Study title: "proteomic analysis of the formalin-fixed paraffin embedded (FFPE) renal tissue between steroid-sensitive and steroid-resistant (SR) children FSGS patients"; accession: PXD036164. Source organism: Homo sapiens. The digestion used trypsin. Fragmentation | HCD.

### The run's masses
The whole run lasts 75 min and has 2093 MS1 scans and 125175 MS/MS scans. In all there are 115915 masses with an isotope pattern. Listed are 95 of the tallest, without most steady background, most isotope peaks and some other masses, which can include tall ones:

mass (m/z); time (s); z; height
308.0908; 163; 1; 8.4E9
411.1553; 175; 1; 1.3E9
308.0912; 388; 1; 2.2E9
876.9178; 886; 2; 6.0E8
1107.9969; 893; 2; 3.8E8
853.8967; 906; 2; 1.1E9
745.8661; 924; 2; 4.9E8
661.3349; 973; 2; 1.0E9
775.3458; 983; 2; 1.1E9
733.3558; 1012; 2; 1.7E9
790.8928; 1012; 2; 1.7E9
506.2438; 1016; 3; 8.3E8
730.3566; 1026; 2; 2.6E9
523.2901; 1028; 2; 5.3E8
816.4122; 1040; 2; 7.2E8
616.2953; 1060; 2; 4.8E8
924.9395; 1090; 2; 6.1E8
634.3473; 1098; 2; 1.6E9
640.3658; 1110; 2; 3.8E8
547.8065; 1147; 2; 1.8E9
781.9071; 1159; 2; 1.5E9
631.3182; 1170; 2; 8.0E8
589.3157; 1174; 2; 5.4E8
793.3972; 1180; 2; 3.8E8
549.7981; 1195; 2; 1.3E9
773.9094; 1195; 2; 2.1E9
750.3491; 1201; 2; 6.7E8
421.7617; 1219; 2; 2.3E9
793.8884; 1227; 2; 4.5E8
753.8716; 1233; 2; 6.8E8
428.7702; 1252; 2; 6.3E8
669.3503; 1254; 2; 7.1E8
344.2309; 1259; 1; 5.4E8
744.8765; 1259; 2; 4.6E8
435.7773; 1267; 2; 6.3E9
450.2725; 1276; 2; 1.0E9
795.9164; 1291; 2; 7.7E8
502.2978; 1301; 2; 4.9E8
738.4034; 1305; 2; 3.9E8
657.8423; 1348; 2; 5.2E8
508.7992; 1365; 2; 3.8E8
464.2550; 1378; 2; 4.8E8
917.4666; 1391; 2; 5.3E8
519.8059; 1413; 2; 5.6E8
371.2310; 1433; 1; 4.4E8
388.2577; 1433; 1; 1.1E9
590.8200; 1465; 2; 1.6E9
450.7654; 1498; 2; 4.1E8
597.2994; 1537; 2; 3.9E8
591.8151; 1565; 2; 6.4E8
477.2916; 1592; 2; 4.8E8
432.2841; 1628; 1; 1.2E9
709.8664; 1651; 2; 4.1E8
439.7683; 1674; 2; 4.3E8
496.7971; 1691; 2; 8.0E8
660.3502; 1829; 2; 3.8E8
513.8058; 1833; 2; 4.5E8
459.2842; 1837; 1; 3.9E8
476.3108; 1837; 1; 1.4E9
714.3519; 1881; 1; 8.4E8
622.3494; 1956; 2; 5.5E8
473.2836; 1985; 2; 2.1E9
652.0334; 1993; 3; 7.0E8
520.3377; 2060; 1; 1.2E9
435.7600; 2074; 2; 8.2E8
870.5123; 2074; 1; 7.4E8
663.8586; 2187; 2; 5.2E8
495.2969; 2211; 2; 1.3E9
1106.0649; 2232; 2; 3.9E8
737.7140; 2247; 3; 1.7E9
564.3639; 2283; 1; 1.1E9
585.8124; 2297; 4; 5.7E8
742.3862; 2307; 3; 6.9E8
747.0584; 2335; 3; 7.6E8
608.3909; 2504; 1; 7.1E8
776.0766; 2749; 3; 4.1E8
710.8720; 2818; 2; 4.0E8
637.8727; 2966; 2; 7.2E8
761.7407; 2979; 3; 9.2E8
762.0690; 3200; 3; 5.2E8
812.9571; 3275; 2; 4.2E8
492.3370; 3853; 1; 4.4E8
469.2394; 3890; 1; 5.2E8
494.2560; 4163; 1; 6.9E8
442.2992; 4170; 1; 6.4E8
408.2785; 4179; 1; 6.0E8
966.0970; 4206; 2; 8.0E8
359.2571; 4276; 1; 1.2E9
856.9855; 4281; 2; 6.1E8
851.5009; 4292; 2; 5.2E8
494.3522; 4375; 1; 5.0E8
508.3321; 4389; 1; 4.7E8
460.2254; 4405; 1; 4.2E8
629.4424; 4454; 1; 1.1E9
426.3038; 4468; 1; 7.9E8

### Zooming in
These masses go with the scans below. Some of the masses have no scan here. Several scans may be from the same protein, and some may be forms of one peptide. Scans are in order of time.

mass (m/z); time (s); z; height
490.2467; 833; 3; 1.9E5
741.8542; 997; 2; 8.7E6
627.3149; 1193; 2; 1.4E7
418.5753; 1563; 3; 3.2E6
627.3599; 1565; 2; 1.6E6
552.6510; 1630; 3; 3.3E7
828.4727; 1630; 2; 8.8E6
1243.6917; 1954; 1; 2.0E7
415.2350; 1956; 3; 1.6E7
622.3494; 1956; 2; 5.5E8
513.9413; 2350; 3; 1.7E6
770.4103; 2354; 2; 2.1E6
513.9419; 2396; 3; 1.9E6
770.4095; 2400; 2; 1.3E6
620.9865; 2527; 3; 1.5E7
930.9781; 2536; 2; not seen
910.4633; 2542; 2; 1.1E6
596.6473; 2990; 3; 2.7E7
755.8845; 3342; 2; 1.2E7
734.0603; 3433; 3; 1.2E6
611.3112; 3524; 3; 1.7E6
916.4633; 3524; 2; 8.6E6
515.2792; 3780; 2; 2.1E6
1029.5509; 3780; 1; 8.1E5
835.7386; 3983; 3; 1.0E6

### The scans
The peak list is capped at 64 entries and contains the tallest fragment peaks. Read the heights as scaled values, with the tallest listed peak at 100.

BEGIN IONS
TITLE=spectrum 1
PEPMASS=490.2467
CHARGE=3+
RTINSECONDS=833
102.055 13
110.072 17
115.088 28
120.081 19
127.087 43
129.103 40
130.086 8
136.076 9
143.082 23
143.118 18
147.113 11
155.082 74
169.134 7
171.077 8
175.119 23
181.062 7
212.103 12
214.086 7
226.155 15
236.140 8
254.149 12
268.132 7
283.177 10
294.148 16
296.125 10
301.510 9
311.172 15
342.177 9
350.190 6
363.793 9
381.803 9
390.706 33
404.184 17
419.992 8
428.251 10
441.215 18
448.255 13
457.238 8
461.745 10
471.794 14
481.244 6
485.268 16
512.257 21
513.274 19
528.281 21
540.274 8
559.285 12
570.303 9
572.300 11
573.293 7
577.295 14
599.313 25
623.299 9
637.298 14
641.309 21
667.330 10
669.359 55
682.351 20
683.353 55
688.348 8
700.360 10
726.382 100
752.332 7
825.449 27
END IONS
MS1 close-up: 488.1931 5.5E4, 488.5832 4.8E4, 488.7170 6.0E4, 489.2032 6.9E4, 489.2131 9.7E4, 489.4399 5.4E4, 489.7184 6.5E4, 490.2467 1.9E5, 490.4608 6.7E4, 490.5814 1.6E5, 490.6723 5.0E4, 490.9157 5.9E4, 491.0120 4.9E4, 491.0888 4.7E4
Match: AANK(+14.02)EATQEAFM(+15.99)K
Chance of being right: 65%
Lower-ranked matches: AANKE(+14.02)ATQEAFM(+15.99)K (25%)
Same sequence; the site is what is uncertain.
Protein: Fructose-bisphosphate aldolase B (ALDOB, P05062)
Matched peaks, taking the likeliest candidate:
mz,ion
147.113,y1
294.148,y2
441.215,y3
512.257,y4
143.082,b2
528.281,b5
599.313,b6
700.360,b7
129.103,y1-H2O
130.086,y1-NH3
448.255,y4-CH4SO
577.295,y5-CH4SO
752.332,y6-NH3
682.351,b7-H2O
342.177,b7-NH3++
115.088,a2
457.238,internal-ANK(+14.02)E
102.055,imm E
120.081,imm F

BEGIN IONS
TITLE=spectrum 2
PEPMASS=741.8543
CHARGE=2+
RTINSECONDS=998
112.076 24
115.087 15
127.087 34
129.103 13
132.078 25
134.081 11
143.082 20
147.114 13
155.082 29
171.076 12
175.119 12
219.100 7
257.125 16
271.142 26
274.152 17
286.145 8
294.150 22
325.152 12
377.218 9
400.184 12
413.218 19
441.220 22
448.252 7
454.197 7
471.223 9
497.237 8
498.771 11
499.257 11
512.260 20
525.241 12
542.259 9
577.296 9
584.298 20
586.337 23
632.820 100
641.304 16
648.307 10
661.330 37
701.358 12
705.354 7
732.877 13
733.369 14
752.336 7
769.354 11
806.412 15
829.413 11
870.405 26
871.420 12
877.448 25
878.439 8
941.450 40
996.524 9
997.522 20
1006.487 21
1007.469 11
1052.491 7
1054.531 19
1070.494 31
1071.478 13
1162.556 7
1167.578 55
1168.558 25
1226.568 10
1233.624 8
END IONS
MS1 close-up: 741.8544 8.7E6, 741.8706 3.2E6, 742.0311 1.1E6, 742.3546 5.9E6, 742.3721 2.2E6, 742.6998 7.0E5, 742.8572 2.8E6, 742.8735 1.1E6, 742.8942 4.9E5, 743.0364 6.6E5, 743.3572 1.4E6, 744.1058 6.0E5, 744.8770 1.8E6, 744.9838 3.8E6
Match: AANK(+27.99)EATQEAFM(+15.99)K
Chance of being right: 90%
Protein: Fructose-bisphosphate aldolase B (ALDOB, P05062)
Matched peaks:
mz,ion
147.114,y1
294.150,y2
441.220,y3
512.260,y4
641.304,y5
769.354,y6
870.405,y7
941.450,y8
471.223,y8++
1070.494,y9
1226.568,y10
143.082,b2
257.125,b3
413.218,b4
542.259,b5
129.103,y1-H2O
377.218,y3-CH4SO
752.336,y6-NH3
806.412,y7-CH4SO
877.448,y8-CH4SO
1006.487,y9-CH4SO
1052.491,y9-H2O
525.241,b5-NH3
115.087,a2
400.184,internal-NK(+27.99)E

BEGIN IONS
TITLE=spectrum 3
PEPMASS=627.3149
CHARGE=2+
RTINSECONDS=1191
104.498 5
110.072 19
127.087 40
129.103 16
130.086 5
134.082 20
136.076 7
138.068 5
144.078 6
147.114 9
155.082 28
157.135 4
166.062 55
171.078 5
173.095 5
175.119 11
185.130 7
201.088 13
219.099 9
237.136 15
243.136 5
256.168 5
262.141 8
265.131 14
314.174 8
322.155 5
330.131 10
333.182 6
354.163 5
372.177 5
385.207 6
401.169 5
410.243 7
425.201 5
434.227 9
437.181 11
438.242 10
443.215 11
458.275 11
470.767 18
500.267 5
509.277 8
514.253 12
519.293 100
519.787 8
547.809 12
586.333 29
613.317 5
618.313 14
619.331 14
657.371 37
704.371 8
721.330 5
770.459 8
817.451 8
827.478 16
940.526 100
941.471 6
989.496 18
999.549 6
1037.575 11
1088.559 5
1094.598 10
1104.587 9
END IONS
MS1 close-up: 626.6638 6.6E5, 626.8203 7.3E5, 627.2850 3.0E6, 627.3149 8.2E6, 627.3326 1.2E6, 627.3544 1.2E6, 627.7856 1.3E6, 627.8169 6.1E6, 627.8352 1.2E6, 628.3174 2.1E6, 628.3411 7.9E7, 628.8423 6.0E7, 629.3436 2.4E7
Match: (+27.99)-HVGDLGNVTADK
Chance of being right: 90%
Protein: Superoxide dismutase [Cu-Zn] (SOD1, P00441)
Matched peaks:
mz,ion
147.114,y1
262.141,y2
333.182,y3
434.227,y4
817.451,y8
989.496,y10
1088.559,y11
166.062,b1
265.131,b2
322.155,b3
437.181,b4
721.330,b7
129.103,y1-H2O
130.086,y1-NH3
138.068,a1
237.136,a2
618.313,precursor-H2O++
110.072,imm H

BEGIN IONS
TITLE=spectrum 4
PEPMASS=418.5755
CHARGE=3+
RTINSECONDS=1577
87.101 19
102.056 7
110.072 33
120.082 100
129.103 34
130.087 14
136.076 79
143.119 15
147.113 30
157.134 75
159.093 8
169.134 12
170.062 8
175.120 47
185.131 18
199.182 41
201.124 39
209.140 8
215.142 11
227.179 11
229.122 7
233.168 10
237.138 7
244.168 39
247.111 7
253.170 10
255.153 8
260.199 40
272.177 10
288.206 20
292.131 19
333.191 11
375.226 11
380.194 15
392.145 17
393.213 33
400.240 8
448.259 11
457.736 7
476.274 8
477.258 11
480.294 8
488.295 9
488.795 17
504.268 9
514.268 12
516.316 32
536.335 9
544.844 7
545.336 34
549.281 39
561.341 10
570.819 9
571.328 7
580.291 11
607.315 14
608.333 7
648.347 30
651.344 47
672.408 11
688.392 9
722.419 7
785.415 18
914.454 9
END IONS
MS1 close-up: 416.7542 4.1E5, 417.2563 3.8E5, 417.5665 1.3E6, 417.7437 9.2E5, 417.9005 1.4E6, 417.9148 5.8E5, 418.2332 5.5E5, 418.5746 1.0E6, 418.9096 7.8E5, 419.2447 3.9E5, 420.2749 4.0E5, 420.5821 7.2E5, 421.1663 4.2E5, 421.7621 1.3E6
Match: IILEHVSTWR
Chance of being right: 99%
Protein: COMM domain-containing protein 9 (COMMD9, Q9P000)
Matched peaks:
mz,ion
175.120,y1
549.281,y4
648.347,y5
785.415,y6
393.213,y6++
914.454,y7
457.736,y7++
514.268,y8++
570.819,y9++
227.179,b2
199.182,a2
380.194,internal-LEH
102.056,imm E
110.072,imm H
159.093,imm W

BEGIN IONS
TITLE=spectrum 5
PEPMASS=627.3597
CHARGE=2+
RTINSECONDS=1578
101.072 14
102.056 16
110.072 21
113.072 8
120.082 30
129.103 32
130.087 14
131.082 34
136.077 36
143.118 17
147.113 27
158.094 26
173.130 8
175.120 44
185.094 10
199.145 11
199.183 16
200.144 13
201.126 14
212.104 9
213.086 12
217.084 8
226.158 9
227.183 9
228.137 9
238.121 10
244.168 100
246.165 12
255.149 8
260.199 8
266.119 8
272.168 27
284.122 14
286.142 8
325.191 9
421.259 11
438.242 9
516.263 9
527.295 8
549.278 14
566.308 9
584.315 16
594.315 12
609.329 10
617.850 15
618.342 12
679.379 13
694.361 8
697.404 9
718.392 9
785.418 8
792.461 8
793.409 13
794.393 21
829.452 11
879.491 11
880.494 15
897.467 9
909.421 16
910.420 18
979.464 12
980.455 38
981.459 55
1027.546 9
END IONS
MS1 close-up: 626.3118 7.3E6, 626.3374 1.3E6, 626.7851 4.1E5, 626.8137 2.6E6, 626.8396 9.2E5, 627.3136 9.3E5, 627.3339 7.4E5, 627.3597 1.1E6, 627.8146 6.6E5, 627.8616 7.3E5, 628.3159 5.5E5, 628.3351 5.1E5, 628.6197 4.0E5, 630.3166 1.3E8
Same neutral mass as scan 4, at another charge and at about the same time. Shared peaks include scan 4's y1, y4 and y6.
Match: IILEHVSTWR
Chance of being right: 90%
Protein: COMM domain-containing protein 9 (COMMD9, Q9P000)
Matched peaks:
mz,ion
175.120,y1
549.278,y4
785.418,y6
1027.546,y8
792.461,b7
158.094,y1-NH3
199.183,a2
618.342,precursor-H2O++
102.056,imm E
110.072,imm H

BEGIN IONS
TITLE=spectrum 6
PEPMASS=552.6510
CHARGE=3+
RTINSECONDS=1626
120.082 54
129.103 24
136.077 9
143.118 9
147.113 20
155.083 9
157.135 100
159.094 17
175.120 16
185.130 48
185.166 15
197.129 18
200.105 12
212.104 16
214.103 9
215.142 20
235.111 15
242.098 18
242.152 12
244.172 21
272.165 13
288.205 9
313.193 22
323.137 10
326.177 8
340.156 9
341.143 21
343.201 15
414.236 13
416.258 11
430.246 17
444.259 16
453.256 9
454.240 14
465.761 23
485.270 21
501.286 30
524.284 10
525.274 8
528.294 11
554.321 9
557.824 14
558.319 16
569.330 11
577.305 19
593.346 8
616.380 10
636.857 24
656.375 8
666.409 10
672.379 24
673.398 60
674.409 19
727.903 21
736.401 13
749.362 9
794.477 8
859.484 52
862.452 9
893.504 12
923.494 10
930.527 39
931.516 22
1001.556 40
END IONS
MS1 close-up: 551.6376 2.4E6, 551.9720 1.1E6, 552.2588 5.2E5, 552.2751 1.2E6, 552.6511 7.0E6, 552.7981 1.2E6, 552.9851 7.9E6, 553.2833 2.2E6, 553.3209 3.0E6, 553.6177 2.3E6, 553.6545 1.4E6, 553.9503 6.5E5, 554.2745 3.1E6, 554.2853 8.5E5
Match: ALQASALAAWGGK(+28.03)AANK
Chance of being right: 65%
Protein: Fructose-bisphosphate aldolase B (ALDOB, P05062), if the peptide is right
Matched peaks:
mz,ion
147.113,y1
616.380,y6
673.398,y7
859.484,y8
430.246,y8++
930.527,y9
465.761,y9++
1001.556,y10
501.286,y10++
557.824,y11++
593.346,y12++
636.857,y13++
672.379,y14++
736.401,y15++
185.130,b2
313.193,b3
129.103,y1-H2O
656.375,y7-NH3
727.903,y15-NH3++
524.284,b6-H2O
525.274,b6-NH3
157.135,a2
200.105,internal-QA
242.152,internal-LQ
343.201,internal-ASAL
159.094,imm W

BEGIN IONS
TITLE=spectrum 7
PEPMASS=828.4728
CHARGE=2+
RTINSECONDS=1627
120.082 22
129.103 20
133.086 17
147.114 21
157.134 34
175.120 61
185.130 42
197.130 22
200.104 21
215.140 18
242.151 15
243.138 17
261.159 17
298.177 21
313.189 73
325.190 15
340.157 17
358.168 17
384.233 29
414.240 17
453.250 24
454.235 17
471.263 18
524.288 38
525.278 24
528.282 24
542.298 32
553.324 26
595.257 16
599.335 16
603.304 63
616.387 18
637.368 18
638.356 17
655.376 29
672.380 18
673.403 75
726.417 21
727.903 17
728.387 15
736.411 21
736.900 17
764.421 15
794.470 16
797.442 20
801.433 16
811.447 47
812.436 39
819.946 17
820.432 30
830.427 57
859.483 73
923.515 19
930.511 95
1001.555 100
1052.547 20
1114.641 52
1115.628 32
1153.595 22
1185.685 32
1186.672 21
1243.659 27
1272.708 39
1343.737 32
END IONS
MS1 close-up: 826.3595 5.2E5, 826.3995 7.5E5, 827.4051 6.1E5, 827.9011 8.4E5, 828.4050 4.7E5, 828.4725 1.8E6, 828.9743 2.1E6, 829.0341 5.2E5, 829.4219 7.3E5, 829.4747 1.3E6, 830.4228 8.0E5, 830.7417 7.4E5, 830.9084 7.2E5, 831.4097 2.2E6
Match: ALQASALAAWGGK(+28.03)AANK
Chance of being right: 85%
Protein: Fructose-bisphosphate aldolase B (ALDOB, P05062)
Matched peaks:
mz,ion
147.114,y1
261.159,y2
616.387,y6
673.403,y7
859.483,y8
930.511,y9
1001.555,y10
1114.641,y11
1185.685,y12
1272.708,y13
1343.737,y14
672.380,y14++
736.411,y15++
185.130,b2
313.189,b3
384.233,b4
471.263,b5
542.298,b6
655.376,b7
726.417,b8
797.442,b9
129.103,y1-H2O
727.903,y15-NH3++
453.250,b5-H2O
454.235,b5-NH3
524.288,b6-H2O
525.278,b6-NH3
637.368,b7-H2O
638.356,b7-NH3
157.134,a2
819.946,precursor-NH3++
200.104,internal-QA
242.151,internal-LQ

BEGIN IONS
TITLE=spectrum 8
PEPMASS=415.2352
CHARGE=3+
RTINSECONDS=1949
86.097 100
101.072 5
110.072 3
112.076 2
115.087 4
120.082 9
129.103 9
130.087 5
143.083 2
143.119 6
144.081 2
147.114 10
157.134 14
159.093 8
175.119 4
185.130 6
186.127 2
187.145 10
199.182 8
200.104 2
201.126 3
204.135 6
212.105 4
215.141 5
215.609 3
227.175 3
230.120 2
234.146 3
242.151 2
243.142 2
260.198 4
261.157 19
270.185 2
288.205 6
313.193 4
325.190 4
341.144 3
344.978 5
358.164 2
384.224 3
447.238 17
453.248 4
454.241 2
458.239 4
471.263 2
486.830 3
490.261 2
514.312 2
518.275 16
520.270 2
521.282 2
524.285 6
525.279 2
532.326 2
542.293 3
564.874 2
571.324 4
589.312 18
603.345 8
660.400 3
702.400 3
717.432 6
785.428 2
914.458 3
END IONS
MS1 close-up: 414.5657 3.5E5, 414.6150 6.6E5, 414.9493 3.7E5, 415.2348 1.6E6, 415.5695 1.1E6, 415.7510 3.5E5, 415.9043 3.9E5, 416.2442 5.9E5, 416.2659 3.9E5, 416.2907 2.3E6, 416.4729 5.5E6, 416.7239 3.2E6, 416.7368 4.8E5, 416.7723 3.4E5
Against scan 7, the neutral mass is about 412.25 Da lighter. Shared peaks include scan 7's b2, b4, b5, b6 and y1. Shifted by that mass: scan 7's y6 to 204.135 (y2 here), y7 to 261.157 (y3 here), y8 to 447.238 (y4 here), y9 to 518.275 (y5 here), y10 to 589.312 (y6 here).
Match: ALQASALAAWGGK
Chance of being right: 99%
Protein: Fructose-bisphosphate aldolase B (ALDOB, P05062)
Matched peaks:
mz,ion
147.114,y1
204.135,y2
261.157,y3
447.238,y4
518.275,y5
589.312,y6
702.400,y7
185.130,b2
384.224,b4
471.263,b5
542.293,b6
129.103,y1-H2O
130.087,y1-NH3
215.609,y4-NH3++
521.282,y11-H2O++
453.248,b5-H2O
524.285,b6-H2O
157.134,a2
115.087,internal-AA-CO
143.083,internal-AA
200.104,internal-QA
242.151,internal-LQ
86.097,imm L/I
101.072,imm Q
159.093,imm W

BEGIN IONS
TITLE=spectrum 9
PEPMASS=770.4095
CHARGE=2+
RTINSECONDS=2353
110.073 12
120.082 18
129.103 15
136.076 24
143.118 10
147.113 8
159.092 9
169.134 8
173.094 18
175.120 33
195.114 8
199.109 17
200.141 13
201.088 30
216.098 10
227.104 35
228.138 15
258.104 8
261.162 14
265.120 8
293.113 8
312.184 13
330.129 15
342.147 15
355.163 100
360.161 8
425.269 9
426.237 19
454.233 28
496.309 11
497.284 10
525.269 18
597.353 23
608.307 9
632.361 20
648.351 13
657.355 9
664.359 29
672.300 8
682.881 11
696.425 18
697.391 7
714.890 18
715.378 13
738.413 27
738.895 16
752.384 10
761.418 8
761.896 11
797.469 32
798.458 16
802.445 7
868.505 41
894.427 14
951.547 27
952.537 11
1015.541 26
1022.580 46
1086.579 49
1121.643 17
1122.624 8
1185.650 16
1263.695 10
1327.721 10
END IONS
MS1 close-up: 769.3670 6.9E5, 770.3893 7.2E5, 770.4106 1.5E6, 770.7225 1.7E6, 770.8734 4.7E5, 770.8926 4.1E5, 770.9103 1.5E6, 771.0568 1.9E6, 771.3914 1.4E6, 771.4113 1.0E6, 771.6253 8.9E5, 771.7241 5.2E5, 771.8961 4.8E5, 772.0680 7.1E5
Match: PEQVAM(+15.99)ATVTALHR
Chance of being right: 99%
Protein: Fructose-bisphosphate aldolase B (ALDOB, P05062)
Matched peaks:
mz,ion
175.120,y1
312.184,y2
425.269,y3
496.309,y4
597.353,y5
696.425,y6
797.469,y7
868.505,y8
1015.541,y9
1086.579,y10
1185.650,y11
657.355,y12++
227.104,b2
355.163,b3
454.233,b4
525.269,b5
672.300,b6
426.237,y8-NH3++
951.547,y9-CH4SO
1022.580,y10-CH4SO
648.351,y12-H2O++
608.307,b6-CH4SO
199.109,a2
761.896,precursor-NH3++
173.094,internal-AT
200.141,internal-QV-CO
228.138,internal-QV
110.073,imm H

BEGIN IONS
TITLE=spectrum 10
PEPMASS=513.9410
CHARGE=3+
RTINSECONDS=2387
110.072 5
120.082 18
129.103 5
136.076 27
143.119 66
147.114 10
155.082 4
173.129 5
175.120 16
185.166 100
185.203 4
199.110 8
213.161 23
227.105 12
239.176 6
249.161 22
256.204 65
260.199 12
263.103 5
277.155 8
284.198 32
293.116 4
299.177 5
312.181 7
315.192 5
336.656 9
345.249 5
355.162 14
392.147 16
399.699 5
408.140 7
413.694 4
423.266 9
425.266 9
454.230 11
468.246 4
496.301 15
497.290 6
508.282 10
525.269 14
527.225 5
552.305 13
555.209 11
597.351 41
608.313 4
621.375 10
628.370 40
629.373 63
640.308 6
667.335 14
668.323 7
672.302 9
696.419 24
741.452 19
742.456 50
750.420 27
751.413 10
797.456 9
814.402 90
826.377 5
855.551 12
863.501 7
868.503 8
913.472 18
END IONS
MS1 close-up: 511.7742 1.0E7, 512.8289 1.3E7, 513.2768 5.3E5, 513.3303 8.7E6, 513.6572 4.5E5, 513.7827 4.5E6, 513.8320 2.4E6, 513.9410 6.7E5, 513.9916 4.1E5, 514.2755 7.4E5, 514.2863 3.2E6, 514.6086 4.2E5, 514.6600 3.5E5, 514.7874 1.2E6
The same neutral mass as scan 9, at another charge. The peaks in common include that scan's y1, y2, y3, y4, y5, y6, y7 and y8.
Match: PEQVAM(+15.99)ATVTALHR
Chance of being right: 99%
Protein: Fructose-bisphosphate aldolase B (ALDOB, P05062)
Matched peaks:
mz,ion
175.120,y1
312.181,y2
425.266,y3
496.301,y4
597.351,y5
299.177,y5++
696.419,y6
797.456,y7
868.503,y8
227.105,b2
355.162,b3
454.230,b4
525.269,b5
672.302,b6
826.377,b8-H2O
199.110,a2
110.072,imm H

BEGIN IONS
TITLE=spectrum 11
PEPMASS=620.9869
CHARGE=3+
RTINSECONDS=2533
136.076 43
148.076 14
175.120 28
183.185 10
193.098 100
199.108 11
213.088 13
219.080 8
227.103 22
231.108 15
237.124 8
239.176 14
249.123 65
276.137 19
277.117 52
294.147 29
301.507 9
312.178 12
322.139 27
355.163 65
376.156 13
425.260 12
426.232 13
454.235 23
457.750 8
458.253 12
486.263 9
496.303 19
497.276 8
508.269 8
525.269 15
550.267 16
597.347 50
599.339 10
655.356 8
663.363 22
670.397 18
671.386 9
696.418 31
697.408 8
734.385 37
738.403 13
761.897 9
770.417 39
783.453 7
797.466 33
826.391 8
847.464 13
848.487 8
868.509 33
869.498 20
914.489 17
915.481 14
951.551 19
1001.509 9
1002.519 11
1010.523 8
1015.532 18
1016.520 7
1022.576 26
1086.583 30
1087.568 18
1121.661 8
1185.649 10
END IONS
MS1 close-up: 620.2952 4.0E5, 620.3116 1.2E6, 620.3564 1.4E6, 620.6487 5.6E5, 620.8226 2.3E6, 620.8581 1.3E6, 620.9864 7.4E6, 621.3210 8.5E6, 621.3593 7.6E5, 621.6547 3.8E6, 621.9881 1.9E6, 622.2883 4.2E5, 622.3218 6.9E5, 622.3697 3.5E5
Relative to scan 9, the neutral mass is about 321.13 Da heavier. Recurring here: that scan's y4, y5, y6, y7, y8, y9, y10 and y11.
Match: (+57.02)-YTPEQVAM(+15.99)ATVTALHR
Chance of being right: 70%
Protein: Fructose-bisphosphate aldolase B (ALDOB, P05062), if the peptide is right
Matched peaks:
mz,ion
175.120,y1
312.178,y2
425.260,y3
496.303,y4
597.347,y5
696.418,y6
797.466,y7
868.509,y8
1015.532,y9
508.269,y9++
1086.583,y10
1185.649,y11
322.139,b2
426.232,y8-NH3++
1022.576,y10-CH4SO
761.897,y14-NH3++
193.098,a1
294.147,a2
355.163,internal-PEQ
525.269,internal-PEQVA
136.076,imm Y

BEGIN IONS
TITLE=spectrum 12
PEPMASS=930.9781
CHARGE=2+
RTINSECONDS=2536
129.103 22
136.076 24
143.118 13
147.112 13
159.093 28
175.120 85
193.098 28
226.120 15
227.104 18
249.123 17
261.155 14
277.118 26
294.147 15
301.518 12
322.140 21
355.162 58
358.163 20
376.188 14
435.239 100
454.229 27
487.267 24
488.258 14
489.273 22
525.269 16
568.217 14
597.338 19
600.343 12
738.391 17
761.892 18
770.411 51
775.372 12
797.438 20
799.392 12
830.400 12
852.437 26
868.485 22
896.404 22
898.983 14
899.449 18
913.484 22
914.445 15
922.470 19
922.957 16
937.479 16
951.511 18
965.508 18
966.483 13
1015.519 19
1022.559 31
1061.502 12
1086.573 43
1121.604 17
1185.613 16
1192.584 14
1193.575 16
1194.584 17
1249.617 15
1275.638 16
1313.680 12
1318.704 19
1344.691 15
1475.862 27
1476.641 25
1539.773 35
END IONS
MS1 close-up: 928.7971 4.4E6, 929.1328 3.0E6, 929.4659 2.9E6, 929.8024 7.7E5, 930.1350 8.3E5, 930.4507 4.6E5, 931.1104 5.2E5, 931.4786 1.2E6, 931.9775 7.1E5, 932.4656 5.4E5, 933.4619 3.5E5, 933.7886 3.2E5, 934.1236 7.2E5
Match: (+57.02)-YTPEQVAM(+15.99)ATVTALHR
Chance of being right: 35%
Protein: Fructose-bisphosphate aldolase B (ALDOB, P05062), if the peptide is right
Matched peaks:
mz,ion
175.120,y1
597.338,y5
868.485,y8
1015.519,y9
1086.573,y10
1185.613,y11
1313.680,y12
1539.773,y14
770.411,y14++
322.140,b2
775.372,b6
761.892,y14-NH3++
193.098,a1
294.147,a2
922.470,precursor-NH3++
355.162,internal-PEQ
454.229,internal-PEQV
136.076,imm Y

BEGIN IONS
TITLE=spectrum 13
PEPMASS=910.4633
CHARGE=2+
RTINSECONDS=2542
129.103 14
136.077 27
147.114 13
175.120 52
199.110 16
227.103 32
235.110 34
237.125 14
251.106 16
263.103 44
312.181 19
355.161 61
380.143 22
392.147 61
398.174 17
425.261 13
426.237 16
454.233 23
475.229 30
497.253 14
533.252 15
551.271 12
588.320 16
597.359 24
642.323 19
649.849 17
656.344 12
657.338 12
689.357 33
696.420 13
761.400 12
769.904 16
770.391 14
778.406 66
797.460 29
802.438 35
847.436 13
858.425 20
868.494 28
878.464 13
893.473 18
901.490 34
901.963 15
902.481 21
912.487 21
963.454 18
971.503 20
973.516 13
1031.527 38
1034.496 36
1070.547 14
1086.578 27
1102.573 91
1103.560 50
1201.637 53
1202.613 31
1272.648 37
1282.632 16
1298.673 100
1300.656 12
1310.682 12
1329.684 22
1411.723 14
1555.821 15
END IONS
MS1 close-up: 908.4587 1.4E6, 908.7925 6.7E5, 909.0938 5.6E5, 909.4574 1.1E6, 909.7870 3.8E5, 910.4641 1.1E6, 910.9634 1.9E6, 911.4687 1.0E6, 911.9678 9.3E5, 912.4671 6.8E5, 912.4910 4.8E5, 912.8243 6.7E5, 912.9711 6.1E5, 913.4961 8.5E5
Compared with scan 9, the neutral mass is about 280.11 Da heavier. The peaks in common include that scan's y1, y2, y3, y6, y7 and y8.
Match: YTPEQVAM(+31.99)ATVTALHR
Chance of being right: 90%
Protein: Fructose-bisphosphate aldolase B (ALDOB, P05062)
Matched peaks:
mz,ion
175.120,y1
312.181,y2
425.261,y3
696.420,y6
797.460,y7
868.494,y8
1031.527,y9
1102.573,y10
1201.637,y11
1329.684,y12
778.406,y14++
426.237,y8-NH3++
656.344,y12-H2O++
237.125,a2
355.161,internal-PEQ
454.233,internal-PEQV
136.077,imm Y

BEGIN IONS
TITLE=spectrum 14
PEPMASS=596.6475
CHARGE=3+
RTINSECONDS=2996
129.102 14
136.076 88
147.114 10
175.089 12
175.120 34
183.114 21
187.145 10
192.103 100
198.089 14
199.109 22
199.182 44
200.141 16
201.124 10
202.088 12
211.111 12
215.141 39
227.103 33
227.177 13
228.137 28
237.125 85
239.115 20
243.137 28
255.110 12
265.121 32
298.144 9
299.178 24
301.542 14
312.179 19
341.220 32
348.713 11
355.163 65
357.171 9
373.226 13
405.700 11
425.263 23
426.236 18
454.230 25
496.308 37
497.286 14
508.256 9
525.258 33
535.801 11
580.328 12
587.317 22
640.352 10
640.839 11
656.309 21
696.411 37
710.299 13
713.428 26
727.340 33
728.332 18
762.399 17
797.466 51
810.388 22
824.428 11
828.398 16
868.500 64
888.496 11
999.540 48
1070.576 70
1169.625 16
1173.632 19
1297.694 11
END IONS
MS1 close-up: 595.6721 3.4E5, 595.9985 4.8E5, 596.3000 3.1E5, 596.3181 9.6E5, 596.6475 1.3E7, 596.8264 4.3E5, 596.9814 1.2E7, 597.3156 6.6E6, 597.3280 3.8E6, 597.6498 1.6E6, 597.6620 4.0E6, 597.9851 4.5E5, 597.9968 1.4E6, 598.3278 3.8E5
Against scan 13, this peptide measures about 31.99 Da lighter. The peaks in common include that scan's y1, y2, y3, y6, y7 and y8. Shifted by that mass, divided by the ion's charge: scan 13's y9 to 999.540, y10 to 1070.576, y11 to 1169.625, y12 to 1297.694, y14++ to 762.399.
Match: YTPEQVAMATVTALHR
Chance of being right: 99%
Protein: Fructose-bisphosphate aldolase B (ALDOB, P05062)
Matched peaks:
mz,ion
175.120,y1
312.179,y2
425.263,y3
496.308,y4
299.178,y5++
696.411,y6
348.713,y6++
797.466,y7
868.500,y8
999.540,y9
1070.576,y10
535.801,y10++
1169.625,y11
1297.694,y12
762.399,y14++
265.121,b2
580.328,y5-NH3
426.236,y8-NH3++
640.352,y12-H2O++
640.839,y12-NH3++
237.125,a2
183.114,internal-TV-H2O
199.109,internal-TP
201.124,internal-TV
227.103,internal-PE
355.163,internal-PEQ
454.230,internal-PEQV
656.309,internal-PEQVAM
136.076,imm Y

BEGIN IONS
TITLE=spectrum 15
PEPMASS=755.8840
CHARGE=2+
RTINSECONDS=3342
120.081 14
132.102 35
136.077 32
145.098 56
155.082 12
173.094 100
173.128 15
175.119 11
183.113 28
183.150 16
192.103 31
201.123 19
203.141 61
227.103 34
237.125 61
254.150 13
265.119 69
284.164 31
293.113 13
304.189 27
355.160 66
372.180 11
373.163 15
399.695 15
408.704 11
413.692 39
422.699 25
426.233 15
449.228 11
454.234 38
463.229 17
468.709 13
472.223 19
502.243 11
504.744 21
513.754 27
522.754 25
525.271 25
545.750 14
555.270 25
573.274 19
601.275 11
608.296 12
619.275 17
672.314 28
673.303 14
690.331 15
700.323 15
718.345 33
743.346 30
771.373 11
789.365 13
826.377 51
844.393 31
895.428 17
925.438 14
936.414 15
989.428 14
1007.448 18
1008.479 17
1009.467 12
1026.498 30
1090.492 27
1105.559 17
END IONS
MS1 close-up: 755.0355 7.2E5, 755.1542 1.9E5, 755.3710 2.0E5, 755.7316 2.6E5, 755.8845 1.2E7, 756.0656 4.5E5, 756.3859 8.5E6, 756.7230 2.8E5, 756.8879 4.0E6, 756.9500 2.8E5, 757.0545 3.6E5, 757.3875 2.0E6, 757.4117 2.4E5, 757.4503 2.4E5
Match: YTPEQVAM(+15.99)ATVTAL
Chance of being right: 99%
Protein: Fructose-bisphosphate aldolase B (ALDOB, P05062)
Matched peaks:
mz,ion
132.102,y1
203.141,y2
304.189,y3
265.119,b2
619.275,b5
718.345,b6
936.414,b8
1007.448,b9
700.323,b6-H2O
771.373,b7-H2O
989.428,b9-H2O
1090.492,b10-H2O
237.125,a2
355.160,internal-PEQ
454.234,internal-PEQV
525.271,internal-PEQVA
136.077,imm Y

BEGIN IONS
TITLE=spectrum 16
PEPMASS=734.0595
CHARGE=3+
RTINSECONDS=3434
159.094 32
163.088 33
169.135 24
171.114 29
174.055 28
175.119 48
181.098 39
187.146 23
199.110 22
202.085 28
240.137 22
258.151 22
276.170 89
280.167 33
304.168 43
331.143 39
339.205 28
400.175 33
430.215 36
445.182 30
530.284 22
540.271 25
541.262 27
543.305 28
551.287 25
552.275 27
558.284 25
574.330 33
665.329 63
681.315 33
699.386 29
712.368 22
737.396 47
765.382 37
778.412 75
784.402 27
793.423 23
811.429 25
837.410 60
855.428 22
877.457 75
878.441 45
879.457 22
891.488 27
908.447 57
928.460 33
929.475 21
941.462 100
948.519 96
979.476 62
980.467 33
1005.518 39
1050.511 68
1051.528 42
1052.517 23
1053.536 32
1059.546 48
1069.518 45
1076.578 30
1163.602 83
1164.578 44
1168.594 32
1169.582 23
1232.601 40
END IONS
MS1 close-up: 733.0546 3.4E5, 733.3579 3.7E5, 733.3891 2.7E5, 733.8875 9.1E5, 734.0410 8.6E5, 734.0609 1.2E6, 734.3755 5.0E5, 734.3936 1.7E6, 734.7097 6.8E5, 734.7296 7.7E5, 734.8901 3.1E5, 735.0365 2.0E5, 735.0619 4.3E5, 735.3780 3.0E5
Match: AVC(+57.02)VLK(+27.99)GDGPVQGIINFEQK
Chance of being right: 90%
Protein: Superoxide dismutase [Cu-Zn] (SOD1, P00441)
Matched peaks:
mz,ion
551.287,y4
665.329,y5
778.412,y6
891.488,y7
948.519,y8
1076.578,y9
171.114,b2
331.143,b3
430.215,b4
543.305,b5
699.386,b6
928.460,b9
1059.546,y9-NH3
530.284,y9-NH3++
877.457,y16-NH3++

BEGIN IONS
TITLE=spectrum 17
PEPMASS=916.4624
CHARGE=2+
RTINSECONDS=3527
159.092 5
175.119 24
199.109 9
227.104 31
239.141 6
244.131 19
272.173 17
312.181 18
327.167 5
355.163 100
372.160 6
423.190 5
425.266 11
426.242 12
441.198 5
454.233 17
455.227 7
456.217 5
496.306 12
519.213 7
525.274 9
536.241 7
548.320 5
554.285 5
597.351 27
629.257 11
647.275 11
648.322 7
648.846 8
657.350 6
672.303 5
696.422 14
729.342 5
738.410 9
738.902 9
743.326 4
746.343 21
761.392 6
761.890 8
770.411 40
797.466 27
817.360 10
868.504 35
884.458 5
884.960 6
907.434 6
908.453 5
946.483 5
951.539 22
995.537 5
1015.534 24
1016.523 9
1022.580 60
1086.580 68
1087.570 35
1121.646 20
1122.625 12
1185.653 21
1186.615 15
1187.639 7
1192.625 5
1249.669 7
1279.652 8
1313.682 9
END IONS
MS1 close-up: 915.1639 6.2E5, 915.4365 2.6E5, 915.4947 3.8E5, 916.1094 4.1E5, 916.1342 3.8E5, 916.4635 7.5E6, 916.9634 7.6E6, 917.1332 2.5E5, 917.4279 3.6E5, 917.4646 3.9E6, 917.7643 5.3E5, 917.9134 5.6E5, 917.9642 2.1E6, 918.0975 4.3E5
Relative to scan 14, this peptide measures about 43.99 Da heavier. Recurring here: scan 14's y1, y2, y3, y4, y6, y7 and y8.
Match: (+27.99)-YTPEQVAM(+15.99)ATVTALHR
Chance of being right: 85%
Protein: Fructose-bisphosphate aldolase B (ALDOB, P05062)
Matched peaks:
mz,ion
175.119,y1
312.181,y2
425.266,y3
496.306,y4
597.351,y5
696.422,y6
797.466,y7
868.504,y8
1015.534,y9
1086.580,y10
1185.653,y11
1313.682,y12
657.350,y12++
770.411,y14++
519.213,b4
647.275,b5
746.343,b6
817.360,b7
426.242,y8-NH3++
951.539,y9-CH4SO
1022.580,y10-CH4SO
1121.646,y11-CH4SO
648.846,y12-NH3++
738.410,y14-CH4SO++
761.392,y14-H2O++
761.890,y14-NH3++
372.160,b3-H2O
629.257,b5-H2O
884.458,precursor-CH4SO++
907.434,precursor-H2O++
199.109,internal-TP
227.104,internal-PE
355.163,internal-PEQ
454.233,internal-PEQV
525.274,internal-PEQVA
672.303,internal-PEQVAM(+15.99)
884.960,precursor-CH4SO++ M+1

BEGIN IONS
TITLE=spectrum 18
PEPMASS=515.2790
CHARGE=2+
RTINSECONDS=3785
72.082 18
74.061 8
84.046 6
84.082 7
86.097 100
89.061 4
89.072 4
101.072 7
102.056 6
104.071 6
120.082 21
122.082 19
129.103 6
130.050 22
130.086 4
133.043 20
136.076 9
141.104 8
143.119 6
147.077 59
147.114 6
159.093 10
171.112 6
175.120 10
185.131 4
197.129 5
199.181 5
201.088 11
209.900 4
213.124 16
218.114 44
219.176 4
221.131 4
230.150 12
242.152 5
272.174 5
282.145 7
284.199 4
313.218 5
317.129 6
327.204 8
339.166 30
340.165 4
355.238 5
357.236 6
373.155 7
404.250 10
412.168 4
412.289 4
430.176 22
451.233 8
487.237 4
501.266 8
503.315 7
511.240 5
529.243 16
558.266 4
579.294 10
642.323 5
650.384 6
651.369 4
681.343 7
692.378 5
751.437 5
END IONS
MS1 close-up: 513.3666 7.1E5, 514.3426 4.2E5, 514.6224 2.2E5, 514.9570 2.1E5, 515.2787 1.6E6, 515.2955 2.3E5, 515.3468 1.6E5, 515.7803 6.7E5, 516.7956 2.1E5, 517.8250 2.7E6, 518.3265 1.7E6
Match: (+27.99)-LAC(+57.02)GVIGIAQ
Chance of being right: 85%
Protein: Superoxide dismutase [Cu-Zn] (SOD1, P00441)
Matched peaks:
mz,ion
147.077,y1
218.114,y2
213.124,b2
373.155,b3
430.176,b4
529.243,b5
642.323,b6
130.050,y1-NH3
201.088,y2-NH3
412.168,b4-H2O
511.240,b5-H2O
681.343,b7-H2O
185.131,a2
143.119,internal-IG-CO
171.112,internal-IG
242.152,internal-GIA
284.199,internal-IGI
317.129,internal-C(+57.02)GV
327.204,internal-GVIG
72.082,imm V
84.046,imm Q-NH3
86.097,imm L/I
101.072,imm Q
133.043,imm C(cam)

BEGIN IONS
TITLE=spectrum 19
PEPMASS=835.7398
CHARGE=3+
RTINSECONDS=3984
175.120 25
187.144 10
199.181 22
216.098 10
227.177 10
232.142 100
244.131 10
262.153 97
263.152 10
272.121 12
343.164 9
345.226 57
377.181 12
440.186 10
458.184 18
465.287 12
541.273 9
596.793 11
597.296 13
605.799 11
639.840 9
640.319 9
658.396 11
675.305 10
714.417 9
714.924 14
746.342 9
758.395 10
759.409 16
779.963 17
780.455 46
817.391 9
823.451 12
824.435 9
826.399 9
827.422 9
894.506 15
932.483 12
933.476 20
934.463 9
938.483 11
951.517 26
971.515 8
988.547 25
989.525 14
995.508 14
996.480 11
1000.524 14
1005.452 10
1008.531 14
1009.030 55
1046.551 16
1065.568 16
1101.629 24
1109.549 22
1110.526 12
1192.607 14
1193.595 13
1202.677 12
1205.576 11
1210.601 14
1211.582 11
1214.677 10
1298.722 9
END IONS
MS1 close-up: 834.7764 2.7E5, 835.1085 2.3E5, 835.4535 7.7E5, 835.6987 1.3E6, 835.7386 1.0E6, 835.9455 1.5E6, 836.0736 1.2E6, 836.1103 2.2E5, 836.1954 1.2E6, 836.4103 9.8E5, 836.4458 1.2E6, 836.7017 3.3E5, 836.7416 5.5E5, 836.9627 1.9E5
Match: DGVADVSIEDSVISLSGDHC(+47.98)IIGR
Chance of being right: 35%
Protein: Superoxide dismutase [Cu-Zn] (SOD1, P00441), if the peptide is right
Matched peaks:
mz,ion
175.120,y1
232.142,y2
345.226,y3
1005.452,y9
1205.576,y11
272.121,b3
343.164,b4
458.184,b5
440.186,b5-H2O
244.131,a3

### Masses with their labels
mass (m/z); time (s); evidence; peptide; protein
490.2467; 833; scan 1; AANK(+14.02)EATQEAFM(+15.99)K (site uncertain); ALDOB
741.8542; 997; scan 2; AANK(+27.99)EATQEAFM(+15.99)K; ALDOB
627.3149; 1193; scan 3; (+27.99)-HVGDLGNVTADK; SOD1
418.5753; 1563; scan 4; IILEHVSTWR; COMMD9
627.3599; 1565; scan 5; IILEHVSTWR; COMMD9
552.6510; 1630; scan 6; ALQASALAAWGGK(+28.03)AANK (uncertain); ALDOB, if the peptide is right
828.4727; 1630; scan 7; ALQASALAAWGGK(+28.03)AANK; ALDOB
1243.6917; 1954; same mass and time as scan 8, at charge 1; ALQASALAAWGGK; ALDOB
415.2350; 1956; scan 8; ALQASALAAWGGK; ALDOB
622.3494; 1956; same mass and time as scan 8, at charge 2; ALQASALAAWGGK; ALDOB
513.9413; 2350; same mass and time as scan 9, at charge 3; PEQVAM(+15.99)ATVTALHR; ALDOB
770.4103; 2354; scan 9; PEQVAM(+15.99)ATVTALHR; ALDOB
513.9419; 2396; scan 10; PEQVAM(+15.99)ATVTALHR; ALDOB
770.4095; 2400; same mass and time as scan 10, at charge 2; PEQVAM(+15.99)ATVTALHR; ALDOB
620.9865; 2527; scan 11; (+57.02)-YTPEQVAM(+15.99)ATVTALHR (uncertain); ALDOB, if the peptide is right
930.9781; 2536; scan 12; (+57.02)-YTPEQVAM(+15.99)ATVTALHR (only a guess); ALDOB, if the peptide is right
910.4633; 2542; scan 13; YTPEQVAM(+31.99)ATVTALHR; ALDOB
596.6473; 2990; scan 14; YTPEQVAMATVTALHR; ALDOB
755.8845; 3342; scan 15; YTPEQVAM(+15.99)ATVTAL; ALDOB
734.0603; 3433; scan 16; AVC(+57.02)VLK(+27.99)GDGPVQGIINFEQK; SOD1
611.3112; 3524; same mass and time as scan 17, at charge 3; (+27.99)-YTPEQVAM(+15.99)ATVTALHR; ALDOB
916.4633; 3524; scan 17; (+27.99)-YTPEQVAM(+15.99)ATVTALHR; ALDOB
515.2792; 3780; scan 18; (+27.99)-LAC(+57.02)GVIGIAQ; SOD1
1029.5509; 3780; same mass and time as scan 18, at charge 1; (+27.99)-LAC(+57.02)GVIGIAQ; SOD1
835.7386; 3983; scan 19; DGVADVSIEDSVISLSGDHC(+47.98)IIGR (only a guess); SOD1, if the peptide is right

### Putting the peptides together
- Scans 1, 2, 7, 8, 9, 10, 13, 14, 15 and 17: 6 peptides of Fructose-bisphosphate aldolase B (ALDOB, P05062). These scans cover residues 244-259 and 305-330 of its 364 residues. Scans 6, 11 and 12 may belong here too.
- Scans 3, 16 and 18: 3 peptides of Superoxide dismutase [Cu-Zn] (SOD1, P00441). These scans cover residues 5-24, 81-92 and 145-154 of its 154 residues. Scan 19 may belong here too.